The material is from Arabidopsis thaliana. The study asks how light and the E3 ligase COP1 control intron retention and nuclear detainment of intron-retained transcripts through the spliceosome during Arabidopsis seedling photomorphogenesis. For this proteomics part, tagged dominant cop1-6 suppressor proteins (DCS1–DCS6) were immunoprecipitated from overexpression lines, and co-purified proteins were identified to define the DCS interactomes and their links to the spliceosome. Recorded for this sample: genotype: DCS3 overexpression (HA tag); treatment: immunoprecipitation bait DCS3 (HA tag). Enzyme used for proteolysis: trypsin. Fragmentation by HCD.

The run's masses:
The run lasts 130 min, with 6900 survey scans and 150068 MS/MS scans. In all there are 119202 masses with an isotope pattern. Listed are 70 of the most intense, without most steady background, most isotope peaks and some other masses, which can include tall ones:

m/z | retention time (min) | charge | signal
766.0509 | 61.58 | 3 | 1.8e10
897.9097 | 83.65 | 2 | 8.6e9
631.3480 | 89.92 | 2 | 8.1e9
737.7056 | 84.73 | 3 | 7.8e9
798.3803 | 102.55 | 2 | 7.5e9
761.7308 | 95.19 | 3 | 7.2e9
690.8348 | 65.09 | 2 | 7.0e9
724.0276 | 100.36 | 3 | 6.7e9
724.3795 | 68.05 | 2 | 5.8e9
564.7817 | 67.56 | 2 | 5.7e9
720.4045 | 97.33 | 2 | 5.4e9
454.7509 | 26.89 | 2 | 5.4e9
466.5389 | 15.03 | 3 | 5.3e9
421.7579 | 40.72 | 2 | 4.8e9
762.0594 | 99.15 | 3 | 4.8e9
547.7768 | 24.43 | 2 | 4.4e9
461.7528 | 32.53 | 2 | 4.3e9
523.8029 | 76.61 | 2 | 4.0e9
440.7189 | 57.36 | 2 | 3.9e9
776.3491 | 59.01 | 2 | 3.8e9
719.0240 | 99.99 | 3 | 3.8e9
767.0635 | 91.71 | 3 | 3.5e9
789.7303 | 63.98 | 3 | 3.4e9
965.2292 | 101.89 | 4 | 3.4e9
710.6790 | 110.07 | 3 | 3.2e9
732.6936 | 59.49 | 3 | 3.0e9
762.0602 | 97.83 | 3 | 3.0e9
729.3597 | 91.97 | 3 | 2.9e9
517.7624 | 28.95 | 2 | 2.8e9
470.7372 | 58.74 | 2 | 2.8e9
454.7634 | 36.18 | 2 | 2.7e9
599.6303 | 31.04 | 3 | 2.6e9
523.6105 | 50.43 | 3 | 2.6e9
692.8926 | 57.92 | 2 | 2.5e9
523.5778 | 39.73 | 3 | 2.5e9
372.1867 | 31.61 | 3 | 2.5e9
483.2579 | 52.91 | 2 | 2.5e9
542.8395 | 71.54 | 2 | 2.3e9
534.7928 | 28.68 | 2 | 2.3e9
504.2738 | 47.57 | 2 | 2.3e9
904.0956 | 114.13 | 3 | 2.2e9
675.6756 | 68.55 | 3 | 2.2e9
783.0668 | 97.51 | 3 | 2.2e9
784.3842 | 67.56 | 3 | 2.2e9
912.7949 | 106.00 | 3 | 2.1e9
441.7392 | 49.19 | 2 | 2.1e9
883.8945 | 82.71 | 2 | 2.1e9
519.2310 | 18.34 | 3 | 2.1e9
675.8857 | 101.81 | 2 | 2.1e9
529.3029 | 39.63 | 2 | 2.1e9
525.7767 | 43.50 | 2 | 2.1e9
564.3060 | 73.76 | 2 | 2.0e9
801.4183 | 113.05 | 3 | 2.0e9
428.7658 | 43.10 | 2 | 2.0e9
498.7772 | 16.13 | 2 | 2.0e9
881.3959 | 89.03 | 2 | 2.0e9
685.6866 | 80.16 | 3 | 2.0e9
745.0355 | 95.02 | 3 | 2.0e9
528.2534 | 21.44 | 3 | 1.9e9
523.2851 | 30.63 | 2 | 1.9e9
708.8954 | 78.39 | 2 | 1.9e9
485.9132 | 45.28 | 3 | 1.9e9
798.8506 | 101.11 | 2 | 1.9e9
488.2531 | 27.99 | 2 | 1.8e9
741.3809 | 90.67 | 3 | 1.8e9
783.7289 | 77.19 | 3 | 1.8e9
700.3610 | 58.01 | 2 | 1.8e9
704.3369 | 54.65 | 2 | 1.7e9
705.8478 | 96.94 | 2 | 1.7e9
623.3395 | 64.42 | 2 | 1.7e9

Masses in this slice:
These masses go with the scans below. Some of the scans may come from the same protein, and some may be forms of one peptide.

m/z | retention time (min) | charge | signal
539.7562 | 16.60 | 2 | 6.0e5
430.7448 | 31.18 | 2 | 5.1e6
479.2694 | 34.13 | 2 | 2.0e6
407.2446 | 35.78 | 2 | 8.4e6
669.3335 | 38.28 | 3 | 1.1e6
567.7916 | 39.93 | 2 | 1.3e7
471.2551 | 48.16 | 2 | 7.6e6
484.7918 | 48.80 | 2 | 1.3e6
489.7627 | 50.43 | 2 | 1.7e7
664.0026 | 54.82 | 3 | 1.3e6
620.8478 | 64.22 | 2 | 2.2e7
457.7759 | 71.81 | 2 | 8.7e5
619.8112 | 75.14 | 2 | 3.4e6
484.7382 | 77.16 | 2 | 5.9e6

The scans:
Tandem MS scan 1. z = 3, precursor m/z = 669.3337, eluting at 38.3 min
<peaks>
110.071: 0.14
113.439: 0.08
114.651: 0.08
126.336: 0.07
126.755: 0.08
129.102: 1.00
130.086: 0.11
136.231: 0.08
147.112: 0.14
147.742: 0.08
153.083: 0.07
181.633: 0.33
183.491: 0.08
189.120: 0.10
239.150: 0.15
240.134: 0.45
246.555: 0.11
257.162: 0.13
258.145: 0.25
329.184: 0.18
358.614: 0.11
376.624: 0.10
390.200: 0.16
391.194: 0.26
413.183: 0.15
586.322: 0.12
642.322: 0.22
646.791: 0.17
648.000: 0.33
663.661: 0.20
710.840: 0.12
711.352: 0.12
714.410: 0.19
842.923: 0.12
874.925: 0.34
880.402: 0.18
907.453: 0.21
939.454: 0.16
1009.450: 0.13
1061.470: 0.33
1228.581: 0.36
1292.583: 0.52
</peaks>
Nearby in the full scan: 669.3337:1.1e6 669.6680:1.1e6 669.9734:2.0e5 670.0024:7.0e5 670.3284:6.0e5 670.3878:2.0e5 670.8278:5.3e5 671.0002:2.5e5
Best candidate: KETVQKPWEEM[Oxidation]TLNEK
ID confidence: near certain, 99%
Assigned peaks: y1-H2O = 129.102 | y10 = 1292.583 | b2-H2O = 240.134 | y10-CH4SO = 1228.581 | y14(2+) = 874.925 | parent-CH4SO(3+) = 648.000 | b2 = 258.145 | y15-CH4SO(2+) = 907.453 | parent-NH3(3+) = 663.661 | b6 = 714.410 | y7 = 880.402 | internal TVQ = 329.184 | y10(2+) = 646.791 | y15(2+) = 939.454 | y3 = 390.200 | internal PWE = 413.183 | y1 = 147.112 | y8 = 1009.450 | y11(2+) = 710.840 | b5 = 586.322 | y1-NH3 = 130.086

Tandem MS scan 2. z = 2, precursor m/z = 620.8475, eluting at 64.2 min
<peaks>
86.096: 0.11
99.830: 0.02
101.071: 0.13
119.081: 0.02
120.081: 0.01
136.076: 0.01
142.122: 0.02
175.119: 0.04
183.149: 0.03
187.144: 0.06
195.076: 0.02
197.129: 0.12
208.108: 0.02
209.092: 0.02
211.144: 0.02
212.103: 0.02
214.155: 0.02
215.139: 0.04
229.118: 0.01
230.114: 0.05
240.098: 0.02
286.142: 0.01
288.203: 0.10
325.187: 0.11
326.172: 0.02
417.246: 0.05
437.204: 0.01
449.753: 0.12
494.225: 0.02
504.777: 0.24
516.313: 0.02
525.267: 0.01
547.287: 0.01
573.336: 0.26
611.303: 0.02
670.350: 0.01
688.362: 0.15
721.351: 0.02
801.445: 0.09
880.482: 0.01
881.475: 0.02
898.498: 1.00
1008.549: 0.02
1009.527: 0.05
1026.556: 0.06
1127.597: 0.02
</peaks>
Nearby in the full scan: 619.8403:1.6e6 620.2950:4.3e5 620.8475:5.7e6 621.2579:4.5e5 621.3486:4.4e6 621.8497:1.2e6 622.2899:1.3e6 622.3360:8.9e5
Best candidate: ITQPLDGVEIR
ID confidence: near certain, 99%
Assigned peaks: y8 = 898.498 | y5 = 573.336 | y9-H2O(2+) = 504.777 | y6 = 688.362 | Q immonium = 101.071 | y8(2+) = 449.753 | b2-H2O = 197.129 | L/I immonium = 86.096 | b3-H2O = 325.187 | y2 = 288.203 | y7 = 801.445 | a2 = 187.144 | y9 = 1026.556 | internal TQ = 230.114 | y9-NH3 = 1009.527 | y3 = 417.246 | y1 = 175.119 | b2 = 215.139 | internal PL-CO = 183.149 | internal TQ-H2O = 212.103 | y10 = 1127.597 | b3-NH3 = 326.172 | internal PL = 211.144 | y8-NH3 = 881.475 | y9-H2O = 1008.549 | y4 = 516.313 | internal PLDGVE = 611.303 | y8-H2O = 880.482 | internal LD = 229.118 | y6-H2O = 670.350 | internal LDG = 286.142

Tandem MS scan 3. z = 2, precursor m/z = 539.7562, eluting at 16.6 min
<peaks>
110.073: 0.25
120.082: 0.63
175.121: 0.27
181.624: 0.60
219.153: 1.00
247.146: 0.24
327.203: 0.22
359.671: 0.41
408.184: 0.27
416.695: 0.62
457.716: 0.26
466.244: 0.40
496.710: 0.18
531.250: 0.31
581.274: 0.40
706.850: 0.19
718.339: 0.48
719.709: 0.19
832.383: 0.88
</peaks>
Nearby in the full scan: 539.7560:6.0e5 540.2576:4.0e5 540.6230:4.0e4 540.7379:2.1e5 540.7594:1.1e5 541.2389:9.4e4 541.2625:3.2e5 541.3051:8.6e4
Best candidate: FVNHDQYR
ID confidence: near certain, 99%
Assigned peaks: a2 = 219.153 | y6 = 832.383 | F immonium = 120.082 | y6(2+) = 416.695 | y5 = 718.339 | y5(2+) = 359.671 | y3 = 466.244 | y4 = 581.274 | parent-NH3(2+) = 531.250 | y1 = 175.121 | y6-NH3(2+) = 408.184 | y7-NH3(2+) = 457.716 | H immonium = 110.073 | b2 = 247.146

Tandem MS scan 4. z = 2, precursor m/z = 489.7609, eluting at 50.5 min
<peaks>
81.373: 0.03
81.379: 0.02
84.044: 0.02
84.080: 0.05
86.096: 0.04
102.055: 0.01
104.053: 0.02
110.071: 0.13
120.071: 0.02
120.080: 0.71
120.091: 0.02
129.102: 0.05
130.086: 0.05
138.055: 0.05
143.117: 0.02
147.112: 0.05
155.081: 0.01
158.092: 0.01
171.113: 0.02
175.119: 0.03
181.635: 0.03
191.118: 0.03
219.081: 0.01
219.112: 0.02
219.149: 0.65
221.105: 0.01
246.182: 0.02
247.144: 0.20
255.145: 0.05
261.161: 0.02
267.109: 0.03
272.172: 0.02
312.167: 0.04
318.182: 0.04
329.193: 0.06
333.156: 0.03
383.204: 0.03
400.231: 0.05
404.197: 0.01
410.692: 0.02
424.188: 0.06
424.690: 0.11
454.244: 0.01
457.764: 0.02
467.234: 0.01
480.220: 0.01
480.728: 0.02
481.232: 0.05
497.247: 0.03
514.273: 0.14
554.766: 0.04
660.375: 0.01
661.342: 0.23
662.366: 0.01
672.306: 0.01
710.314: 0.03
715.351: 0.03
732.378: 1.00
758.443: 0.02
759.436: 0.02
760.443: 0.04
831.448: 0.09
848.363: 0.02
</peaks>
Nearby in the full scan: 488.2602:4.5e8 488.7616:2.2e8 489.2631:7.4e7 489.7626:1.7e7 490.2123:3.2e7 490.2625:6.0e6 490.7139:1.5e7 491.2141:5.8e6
Best candidate: FVAFNAGPR
ID confidence: near certain, 99%
Assigned peaks: y7 = 732.378 | F immonium = 120.080 | a2 = 219.149 | y6 = 661.342 | b2 = 247.144 | y5 = 514.273 | y8 = 831.448 | y3 = 329.193 | y4 = 400.231 | y2-NH3 = 255.145 | b3 = 318.182 | y3-NH3 = 312.167 | internal AF-CO = 191.118 | y1 = 175.119 | internal AFN = 333.156 | y4-NH3 = 383.204 | y7-NH3 = 715.351 | y5-NH3 = 497.247 | y2 = 272.172 | internal AF = 219.112 | internal VA = 171.113 | internal VA-CO = 143.117 | y1-NH3 = 158.092 | internal GP = 155.081

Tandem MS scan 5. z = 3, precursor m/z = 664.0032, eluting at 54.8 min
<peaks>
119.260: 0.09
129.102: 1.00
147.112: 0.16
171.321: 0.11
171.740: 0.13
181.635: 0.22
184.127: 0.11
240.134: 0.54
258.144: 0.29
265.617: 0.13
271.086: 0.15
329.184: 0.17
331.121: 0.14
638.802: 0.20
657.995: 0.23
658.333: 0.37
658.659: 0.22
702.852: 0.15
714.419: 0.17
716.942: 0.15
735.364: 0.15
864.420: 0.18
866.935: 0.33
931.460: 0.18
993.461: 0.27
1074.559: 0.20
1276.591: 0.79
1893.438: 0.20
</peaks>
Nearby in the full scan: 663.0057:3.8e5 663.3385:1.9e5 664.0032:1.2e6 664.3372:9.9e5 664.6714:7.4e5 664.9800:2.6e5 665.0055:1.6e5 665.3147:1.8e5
Compared with scan 1, this peptide measures about 15.99 Da lighter. Recurring here: scan 1's b2, b6 and y1. Shifted by that mass, divided by the ion's charge: that scan's y7 to 864.420, y8 to 993.461, y10 to 1276.591, y10(2+) to 638.802, y11(2+) to 702.852.
Best candidate: KETVQKPWEEMTLNEK
ID confidence: near certain, 99%
Assigned peaks: y1-H2O = 129.102 | y10 = 1276.591 | b2-H2O = 240.134 | parent-NH3(3+) = 658.333 | y14(2+) = 866.935 | b2 = 258.144 | y8 = 993.461 | parent-H2O(3+) = 657.995 | y10(2+) = 638.802 | y7 = 864.420 | y15(2+) = 931.460 | internal TVQ = 329.184 | b6 = 714.419 | y1 = 147.112 | y6 = 735.364 | y11(2+) = 702.852

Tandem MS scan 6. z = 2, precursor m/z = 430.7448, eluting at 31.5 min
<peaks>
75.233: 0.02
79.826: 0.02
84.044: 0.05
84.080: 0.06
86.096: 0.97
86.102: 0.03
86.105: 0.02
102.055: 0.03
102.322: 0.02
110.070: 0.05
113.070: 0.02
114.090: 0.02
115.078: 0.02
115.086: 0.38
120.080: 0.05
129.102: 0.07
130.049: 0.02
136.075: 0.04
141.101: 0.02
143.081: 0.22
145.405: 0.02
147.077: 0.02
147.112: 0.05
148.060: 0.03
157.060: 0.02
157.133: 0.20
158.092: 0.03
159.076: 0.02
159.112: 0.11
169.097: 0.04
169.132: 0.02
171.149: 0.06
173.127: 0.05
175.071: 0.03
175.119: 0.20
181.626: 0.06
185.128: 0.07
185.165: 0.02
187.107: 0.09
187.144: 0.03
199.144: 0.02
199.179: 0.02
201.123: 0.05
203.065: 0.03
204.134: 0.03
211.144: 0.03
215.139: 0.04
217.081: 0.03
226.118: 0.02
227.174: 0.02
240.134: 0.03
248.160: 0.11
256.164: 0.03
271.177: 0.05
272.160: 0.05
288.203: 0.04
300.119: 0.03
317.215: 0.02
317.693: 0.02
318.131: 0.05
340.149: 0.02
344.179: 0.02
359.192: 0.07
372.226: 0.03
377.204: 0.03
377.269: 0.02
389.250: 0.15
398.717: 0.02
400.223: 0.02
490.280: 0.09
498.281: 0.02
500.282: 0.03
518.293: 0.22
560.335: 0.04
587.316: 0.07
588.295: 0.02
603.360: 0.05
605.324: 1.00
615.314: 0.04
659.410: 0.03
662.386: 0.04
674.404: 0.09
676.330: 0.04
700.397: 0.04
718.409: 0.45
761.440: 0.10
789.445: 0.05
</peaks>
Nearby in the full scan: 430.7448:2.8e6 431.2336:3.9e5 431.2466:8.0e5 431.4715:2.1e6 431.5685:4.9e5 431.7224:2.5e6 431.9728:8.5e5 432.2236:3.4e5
Best candidate: AALSETLR
ID confidence: likely, 70%
Lower-ranked matches: AAISETLR, long shot, 30%
Leucine and isoleucine cannot be told apart here.
Assigned peaks, assuming the first: y5 = 605.324 | L/I immonium = 86.096 | y6 = 718.409 | a2 = 115.086 | b2 = 143.081 | y4 = 518.293 | internal AL-CO = 157.133 | y1 = 175.119 | y3 = 389.250 | y5-H2O = 587.316 | internal AL = 185.128 | y7 = 789.445 | y2-NH3 = 271.177 | internal ALS = 272.160 | internal LS = 201.123 | internal SET = 318.131 | E-H2O immonium = 84.044 | internal LS-CO = 173.127 | y2 = 288.203 | y6-H2O = 700.397 | internal TL = 215.139 | E immonium = 102.055 | y1-NH3 = 158.092 | y3-NH3 = 372.226 | y4-H2O = 500.282 | internal SE = 217.081 | b3 = 256.164 | internal SET-H2O = 300.119 | internal TL-CO = 187.144 | internal ETL = 344.179 | y5-NH3 = 588.295

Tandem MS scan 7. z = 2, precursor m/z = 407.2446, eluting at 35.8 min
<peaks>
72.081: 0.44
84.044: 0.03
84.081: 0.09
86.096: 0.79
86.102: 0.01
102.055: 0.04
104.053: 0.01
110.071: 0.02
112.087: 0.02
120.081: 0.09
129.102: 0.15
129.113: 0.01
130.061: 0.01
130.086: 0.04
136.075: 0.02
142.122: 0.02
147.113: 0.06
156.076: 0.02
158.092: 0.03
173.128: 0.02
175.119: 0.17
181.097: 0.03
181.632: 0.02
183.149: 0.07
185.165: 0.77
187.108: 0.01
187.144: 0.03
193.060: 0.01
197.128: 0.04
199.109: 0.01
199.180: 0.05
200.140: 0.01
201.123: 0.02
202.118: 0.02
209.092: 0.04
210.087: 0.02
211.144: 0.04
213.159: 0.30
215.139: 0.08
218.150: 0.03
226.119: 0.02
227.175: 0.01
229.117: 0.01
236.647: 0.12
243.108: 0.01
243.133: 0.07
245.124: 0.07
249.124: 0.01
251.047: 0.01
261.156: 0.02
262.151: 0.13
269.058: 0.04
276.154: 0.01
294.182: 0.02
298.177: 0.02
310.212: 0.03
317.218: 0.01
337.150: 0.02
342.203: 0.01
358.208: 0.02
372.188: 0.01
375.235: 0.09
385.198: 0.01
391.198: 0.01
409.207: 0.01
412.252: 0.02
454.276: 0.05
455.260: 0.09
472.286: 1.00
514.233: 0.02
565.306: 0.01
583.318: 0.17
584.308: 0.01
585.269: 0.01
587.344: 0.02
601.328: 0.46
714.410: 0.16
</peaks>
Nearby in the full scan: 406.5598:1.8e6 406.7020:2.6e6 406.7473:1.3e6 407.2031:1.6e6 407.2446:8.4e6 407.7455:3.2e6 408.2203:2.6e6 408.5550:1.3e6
Best candidate: VLEPLSR
ID confidence: near certain, 99%
Assigned peaks: y4 = 472.286 | L/I immonium = 86.096 | a2 = 185.165 | y5 = 601.328 | V immonium = 72.081 | b2 = 213.159 | y1 = 175.119 | y5-H2O = 583.318 | y6 = 714.410 | y2 = 262.151 | y4(2+) = 236.647 | y4-NH3 = 455.260 | y3 = 375.235 | internal LE-CO = 215.139 | internal LE = 243.133 | y2-NH3 = 245.124 | internal PL-CO = 183.149 | y4-H2O = 454.276 | internal PL = 211.144 | E immonium = 102.055 | y1-NH3 = 158.092 | E-H2O immonium = 84.044 | y3-NH3 = 358.208 | internal LS = 201.123 | internal PLS = 298.177 | R-NH3 immonium = 112.087 | internal LS-CO = 173.128 | R immonium = 129.113 | b3 = 342.203 | y5-NH3 = 584.308

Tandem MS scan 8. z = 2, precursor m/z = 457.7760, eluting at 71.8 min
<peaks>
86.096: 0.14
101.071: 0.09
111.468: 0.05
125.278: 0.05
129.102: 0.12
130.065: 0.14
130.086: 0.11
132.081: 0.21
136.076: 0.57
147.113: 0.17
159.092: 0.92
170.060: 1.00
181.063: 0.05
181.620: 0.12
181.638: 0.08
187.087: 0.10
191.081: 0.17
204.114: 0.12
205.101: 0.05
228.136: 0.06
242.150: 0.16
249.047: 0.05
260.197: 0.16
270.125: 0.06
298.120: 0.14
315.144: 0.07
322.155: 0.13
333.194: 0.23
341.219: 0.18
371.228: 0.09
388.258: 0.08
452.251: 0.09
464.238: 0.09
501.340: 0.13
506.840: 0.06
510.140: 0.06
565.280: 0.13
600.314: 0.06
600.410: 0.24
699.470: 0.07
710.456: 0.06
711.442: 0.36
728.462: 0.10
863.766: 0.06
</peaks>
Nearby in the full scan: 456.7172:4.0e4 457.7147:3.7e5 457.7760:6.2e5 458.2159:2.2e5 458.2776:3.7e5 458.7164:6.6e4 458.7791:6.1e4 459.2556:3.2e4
Best candidate: WQVLQLK
ID confidence: near certain, 99%
Assigned peaks: W immonium = 159.092 | y6-NH3 = 711.442 | y5 = 600.410 | internal QVL = 341.219 | y1 = 147.113 | y2 = 260.197 | b2-NH3 = 298.120 | L/I immonium = 86.096 | y4 = 501.340 | y1-H2O = 129.102 | y1-NH3 = 130.086 | y6 = 728.462 | y3-NH3 = 371.228 | Q immonium = 101.071 | y3 = 388.258 | b2 = 315.144

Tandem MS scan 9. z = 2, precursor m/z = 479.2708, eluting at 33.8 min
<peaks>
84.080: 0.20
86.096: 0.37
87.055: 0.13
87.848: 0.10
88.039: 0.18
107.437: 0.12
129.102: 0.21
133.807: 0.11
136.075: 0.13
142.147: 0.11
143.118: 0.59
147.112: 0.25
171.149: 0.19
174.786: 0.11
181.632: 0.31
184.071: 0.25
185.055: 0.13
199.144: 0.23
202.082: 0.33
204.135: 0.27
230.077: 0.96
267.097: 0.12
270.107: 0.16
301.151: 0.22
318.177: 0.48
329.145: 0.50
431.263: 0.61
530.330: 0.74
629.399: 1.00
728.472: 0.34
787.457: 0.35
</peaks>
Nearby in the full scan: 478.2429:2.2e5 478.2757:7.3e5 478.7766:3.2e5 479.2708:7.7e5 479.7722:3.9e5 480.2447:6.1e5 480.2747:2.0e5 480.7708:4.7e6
Best candidate: NDVVVLNGK
ID confidence: near certain, 99%
Assigned peaks: y6 = 629.399 | b2 = 230.077 | y5 = 530.330 | y4 = 431.263 | b3 = 329.145 | y3 = 318.177 | L/I immonium = 86.096 | y7 = 728.472 | a2 = 202.082 | y2 = 204.135 | y1 = 147.112 | internal VV = 199.144 | a3 = 301.151 | y1-H2O = 129.102 | K-NH3 immonium = 84.080 | internal VV-CO = 171.149 | D immonium = 88.039 | a1 = 87.055

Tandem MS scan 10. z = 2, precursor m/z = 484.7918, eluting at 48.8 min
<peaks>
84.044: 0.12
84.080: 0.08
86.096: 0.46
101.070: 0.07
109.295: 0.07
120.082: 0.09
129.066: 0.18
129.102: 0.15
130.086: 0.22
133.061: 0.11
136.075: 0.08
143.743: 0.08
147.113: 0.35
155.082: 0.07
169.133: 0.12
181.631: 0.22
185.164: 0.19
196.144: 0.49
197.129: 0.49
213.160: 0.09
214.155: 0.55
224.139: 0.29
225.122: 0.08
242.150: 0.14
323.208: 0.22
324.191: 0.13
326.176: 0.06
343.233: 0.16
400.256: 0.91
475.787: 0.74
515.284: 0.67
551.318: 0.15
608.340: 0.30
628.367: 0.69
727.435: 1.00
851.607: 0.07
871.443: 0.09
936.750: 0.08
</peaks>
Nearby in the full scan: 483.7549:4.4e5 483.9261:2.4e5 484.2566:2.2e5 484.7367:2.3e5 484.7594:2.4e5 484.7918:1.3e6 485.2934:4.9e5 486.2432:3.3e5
Best candidate: QIVLDGPVK
ID confidence: near certain, 99%
Assigned peaks: y7 = 727.435 | y4 = 400.256 | parent-H2O(2+) = 475.787 | y6 = 628.367 | y5 = 515.284 | a2 = 214.155 | internal PV = 197.129 | L/I immonium = 86.096 | y1 = 147.113 | b6-H2O = 608.340 | b2-H2O = 224.139 | y1-NH3 = 130.086 | b3-H2O = 323.208 | internal IV-CO = 185.164 | y3 = 343.233 | b5-H2O = 551.318 | y1-H2O = 129.102 | b2 = 242.150 | b3-NH3 = 324.191 | internal PV-CO = 169.133 | Q-NH3 immonium = 84.044 | internal IV = 213.160 | b2-NH3 = 225.122 | K-NH3 immonium = 84.080 | a1 = 101.070 | internal GP = 155.082

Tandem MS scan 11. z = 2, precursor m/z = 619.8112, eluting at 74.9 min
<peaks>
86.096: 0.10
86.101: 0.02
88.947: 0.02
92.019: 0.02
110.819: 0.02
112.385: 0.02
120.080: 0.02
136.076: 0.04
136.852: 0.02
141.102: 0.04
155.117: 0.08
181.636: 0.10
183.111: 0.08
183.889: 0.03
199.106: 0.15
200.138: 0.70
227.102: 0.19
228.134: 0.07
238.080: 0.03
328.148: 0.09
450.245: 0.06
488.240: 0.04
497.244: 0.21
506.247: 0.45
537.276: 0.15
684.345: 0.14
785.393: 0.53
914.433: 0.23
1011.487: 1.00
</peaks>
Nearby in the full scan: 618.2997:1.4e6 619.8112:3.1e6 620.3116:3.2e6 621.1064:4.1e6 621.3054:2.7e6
Best candidate: NIPETFSFAGR
ID confidence: near certain, 99%
Assigned peaks: y9 = 1011.487 | a2 = 200.138 | y7 = 785.393 | y9(2+) = 506.247 | y8 = 914.433 | y9-H2O(2+) = 497.244 | internal PE = 227.102 | internal PE-CO = 199.106 | y5 = 537.276 | y6 = 684.345 | L/I immonium = 86.096 | internal PET = 328.148 | b2 = 228.134 | y4 = 450.245 | F immonium = 120.080

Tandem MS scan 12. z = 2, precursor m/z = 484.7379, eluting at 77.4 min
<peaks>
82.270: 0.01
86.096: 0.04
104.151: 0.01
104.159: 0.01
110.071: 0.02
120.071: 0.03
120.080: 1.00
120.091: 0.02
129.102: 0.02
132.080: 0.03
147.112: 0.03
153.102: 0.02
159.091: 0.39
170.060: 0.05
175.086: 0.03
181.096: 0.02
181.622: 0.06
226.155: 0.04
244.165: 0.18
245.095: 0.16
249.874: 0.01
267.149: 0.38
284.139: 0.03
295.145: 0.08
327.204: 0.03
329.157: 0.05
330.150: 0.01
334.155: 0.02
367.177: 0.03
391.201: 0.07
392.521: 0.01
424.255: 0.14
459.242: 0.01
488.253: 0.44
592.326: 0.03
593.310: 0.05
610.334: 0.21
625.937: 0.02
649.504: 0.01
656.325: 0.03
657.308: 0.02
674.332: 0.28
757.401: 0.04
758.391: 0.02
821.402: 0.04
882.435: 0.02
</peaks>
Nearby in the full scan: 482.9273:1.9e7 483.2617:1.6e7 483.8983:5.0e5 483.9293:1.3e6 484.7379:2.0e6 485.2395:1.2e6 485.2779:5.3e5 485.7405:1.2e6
Best candidate: FFWPM[Oxidation]PK
ID confidence: near certain, 99%
Assigned peaks: F immonium = 120.080 | y4 = 488.253 | W immonium = 159.091 | a2 = 267.149 | y5 = 674.332 | y5-CH4SO = 610.334 | y2 = 244.165 | internal PM[Oxidation] = 245.095 | y4-CH4SO = 424.255 | b2 = 295.145 | y3 = 391.201 | y5-NH3(2+) = 329.157 | y6 = 821.402 | y2-H2O = 226.155 | y6-CH4SO = 757.401 | y3-CH4SO = 327.204 | internal WP = 284.139 | y1 = 147.112 | y1-H2O = 129.102 | y5-NH3 = 657.308 | internal FW = 334.155

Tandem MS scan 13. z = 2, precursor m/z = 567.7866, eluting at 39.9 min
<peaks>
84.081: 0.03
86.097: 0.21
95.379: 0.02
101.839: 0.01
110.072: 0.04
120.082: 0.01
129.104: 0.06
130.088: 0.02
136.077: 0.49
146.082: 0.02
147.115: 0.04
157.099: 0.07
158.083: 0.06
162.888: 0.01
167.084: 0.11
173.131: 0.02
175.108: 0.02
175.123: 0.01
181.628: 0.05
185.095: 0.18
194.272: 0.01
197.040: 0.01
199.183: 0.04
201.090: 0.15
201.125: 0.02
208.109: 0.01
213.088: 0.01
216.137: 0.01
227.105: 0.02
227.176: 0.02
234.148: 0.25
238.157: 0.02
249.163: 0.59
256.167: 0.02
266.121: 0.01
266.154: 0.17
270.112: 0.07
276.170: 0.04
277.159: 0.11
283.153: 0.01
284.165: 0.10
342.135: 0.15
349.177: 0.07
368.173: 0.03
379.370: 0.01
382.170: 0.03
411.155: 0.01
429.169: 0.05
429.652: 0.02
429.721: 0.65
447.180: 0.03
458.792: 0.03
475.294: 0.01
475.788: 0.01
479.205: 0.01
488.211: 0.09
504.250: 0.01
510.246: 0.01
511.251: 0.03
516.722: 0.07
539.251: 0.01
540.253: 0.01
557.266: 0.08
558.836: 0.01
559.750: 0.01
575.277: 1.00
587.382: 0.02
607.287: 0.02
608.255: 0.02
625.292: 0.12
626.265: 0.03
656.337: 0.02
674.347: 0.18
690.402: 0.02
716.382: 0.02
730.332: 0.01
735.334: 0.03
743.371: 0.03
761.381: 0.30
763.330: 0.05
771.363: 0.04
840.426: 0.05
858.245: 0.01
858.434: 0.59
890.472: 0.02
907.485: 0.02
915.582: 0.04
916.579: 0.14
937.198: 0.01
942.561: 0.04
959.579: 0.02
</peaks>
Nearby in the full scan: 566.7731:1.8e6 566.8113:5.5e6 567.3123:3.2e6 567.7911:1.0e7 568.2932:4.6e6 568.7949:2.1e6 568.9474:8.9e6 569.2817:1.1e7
Best candidate: LYPSVPEDSK
ID confidence: near certain, 99%
Assigned peaks: y5 = 575.277 | y8(2+) = 429.721 | y8 = 858.434 | a2 = 249.163 | Y immonium = 136.077 | y7 = 761.381 | y2 = 234.148 | L/I immonium = 86.097 | internal PS = 185.095 | y6 = 674.347 | internal PSV-H2O = 266.154 | internal PED = 342.135 | internal PSVPED = 625.292 | internal PS-H2O = 167.084 | b2 = 277.159 | internal PSV = 284.165 | y5-H2O = 557.266 | internal PS-CO = 157.099 | y3 = 349.177 | y1-H2O = 129.104 | internal PEDS = 429.169 | y8-H2O = 840.426 | y1 = 147.115 | y7-H2O = 743.371 | K-NH3 immonium = 84.081 | y9(2+) = 511.251 | internal PE = 227.105 | y1-NH3 = 130.088 | y6-H2O = 656.337 | y2-H2O = 216.137

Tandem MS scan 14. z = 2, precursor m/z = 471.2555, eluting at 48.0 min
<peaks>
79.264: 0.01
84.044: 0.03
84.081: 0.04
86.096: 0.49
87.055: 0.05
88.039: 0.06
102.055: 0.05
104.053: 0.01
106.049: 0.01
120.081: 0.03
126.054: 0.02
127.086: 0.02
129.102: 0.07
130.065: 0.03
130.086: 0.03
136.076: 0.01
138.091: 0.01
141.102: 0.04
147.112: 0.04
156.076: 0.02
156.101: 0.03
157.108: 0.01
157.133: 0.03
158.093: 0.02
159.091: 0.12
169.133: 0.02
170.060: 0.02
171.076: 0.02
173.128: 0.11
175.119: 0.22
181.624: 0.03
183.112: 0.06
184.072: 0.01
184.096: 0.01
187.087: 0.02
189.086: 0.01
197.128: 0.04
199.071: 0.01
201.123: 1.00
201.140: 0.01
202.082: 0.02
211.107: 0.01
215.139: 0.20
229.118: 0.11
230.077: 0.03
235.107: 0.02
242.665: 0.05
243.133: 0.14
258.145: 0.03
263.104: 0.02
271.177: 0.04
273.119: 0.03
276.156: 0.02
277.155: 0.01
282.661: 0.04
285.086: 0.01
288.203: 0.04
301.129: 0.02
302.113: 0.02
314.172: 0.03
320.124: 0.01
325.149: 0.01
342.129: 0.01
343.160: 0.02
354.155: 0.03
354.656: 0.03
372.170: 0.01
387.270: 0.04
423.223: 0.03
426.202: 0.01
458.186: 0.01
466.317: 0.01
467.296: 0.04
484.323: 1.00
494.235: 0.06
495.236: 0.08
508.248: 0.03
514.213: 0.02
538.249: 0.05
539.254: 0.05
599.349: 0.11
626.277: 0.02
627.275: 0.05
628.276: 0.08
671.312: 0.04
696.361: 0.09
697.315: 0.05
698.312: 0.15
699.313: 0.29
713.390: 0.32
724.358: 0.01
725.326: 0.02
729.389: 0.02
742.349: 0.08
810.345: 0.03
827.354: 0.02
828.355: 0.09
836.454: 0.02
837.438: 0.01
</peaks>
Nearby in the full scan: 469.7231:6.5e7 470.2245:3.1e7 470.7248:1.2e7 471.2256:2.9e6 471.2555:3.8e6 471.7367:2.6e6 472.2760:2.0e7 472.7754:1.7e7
Best candidate: DLNDPLVR
ID confidence: very likely, 95%
Assigned peaks: y4 = 484.323 | a2 = 201.123 | L/I immonium = 86.096 | y6 = 713.390 | y1 = 175.119 | b2 = 229.118 | y5 = 599.349 | y6-NH3 = 696.361 | a1 = 88.039 | N immonium = 87.055 | y4(2+) = 242.665 | y4-NH3 = 467.296 | y3 = 387.270 | internal ND = 230.077 | internal ND-CO = 202.082 | b3 = 343.160 | y1-NH3 = 158.093 | b3-H2O = 325.149 | b4 = 458.186 | b2-H2O = 211.107 | y1-H2O = 157.108

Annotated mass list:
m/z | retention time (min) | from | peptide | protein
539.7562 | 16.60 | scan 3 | FVNHDQYR | CYP86A2
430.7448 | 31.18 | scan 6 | AALSETLR (I or L uncertain) | CYP86A2 (or a close relative)
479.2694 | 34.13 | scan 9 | NDVVVLNGK | CYP86A2
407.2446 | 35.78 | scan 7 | VLEPLSR | ATI1
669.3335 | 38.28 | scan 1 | KETVQKPWEEM[Oxidation]TLNEK | Transmembrane protein (Q8LDU3)
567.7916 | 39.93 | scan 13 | LYPSVPEDSK | CYP86A2 (or a close relative)
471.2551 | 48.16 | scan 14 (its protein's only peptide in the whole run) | DLNDPLVR | CCR4-4 (rests on one peptide)
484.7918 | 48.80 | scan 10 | QIVLDGPVK | Small ribosomal subunit protein mS29 (A0A654EAI6)
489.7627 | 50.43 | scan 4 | FVAFNAGPR | CYP86A2 (or a close relative)
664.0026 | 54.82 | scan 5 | KETVQKPWEEMTLNEK | Transmembrane protein (Q8LDU3)
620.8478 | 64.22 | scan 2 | ITQPLDGVEIR | Transmembrane protein (Q8LDU3)
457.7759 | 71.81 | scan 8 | WQVLQLK | ATI1
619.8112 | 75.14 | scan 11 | NIPETFSFAGR | ARASP2
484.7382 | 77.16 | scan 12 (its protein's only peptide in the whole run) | FFWPM[Oxidation]PK | PRP4 (rests on one peptide)

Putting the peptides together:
- Scans 1, 2 and 5: 2 peptides of Transmembrane protein (Q8LDU3). These scans cover residues 50-60 and 85-100 of its 158 residues.
- Scans 3, 4, 6, 9 and 13: 5 peptides of Cytochrome P450 86A2 (CYP86A2, O23066). These scans cover residues 370-387, 441-457 and 526-534 of its 553 residues. 3 of the peptides could also come from a close relative.
- Scans 7 and 8: 2 peptides of ATG8-interacting protein 1 (ATI1, O82775). These scans cover residues 208-214 and 227-233 of its 256 residues.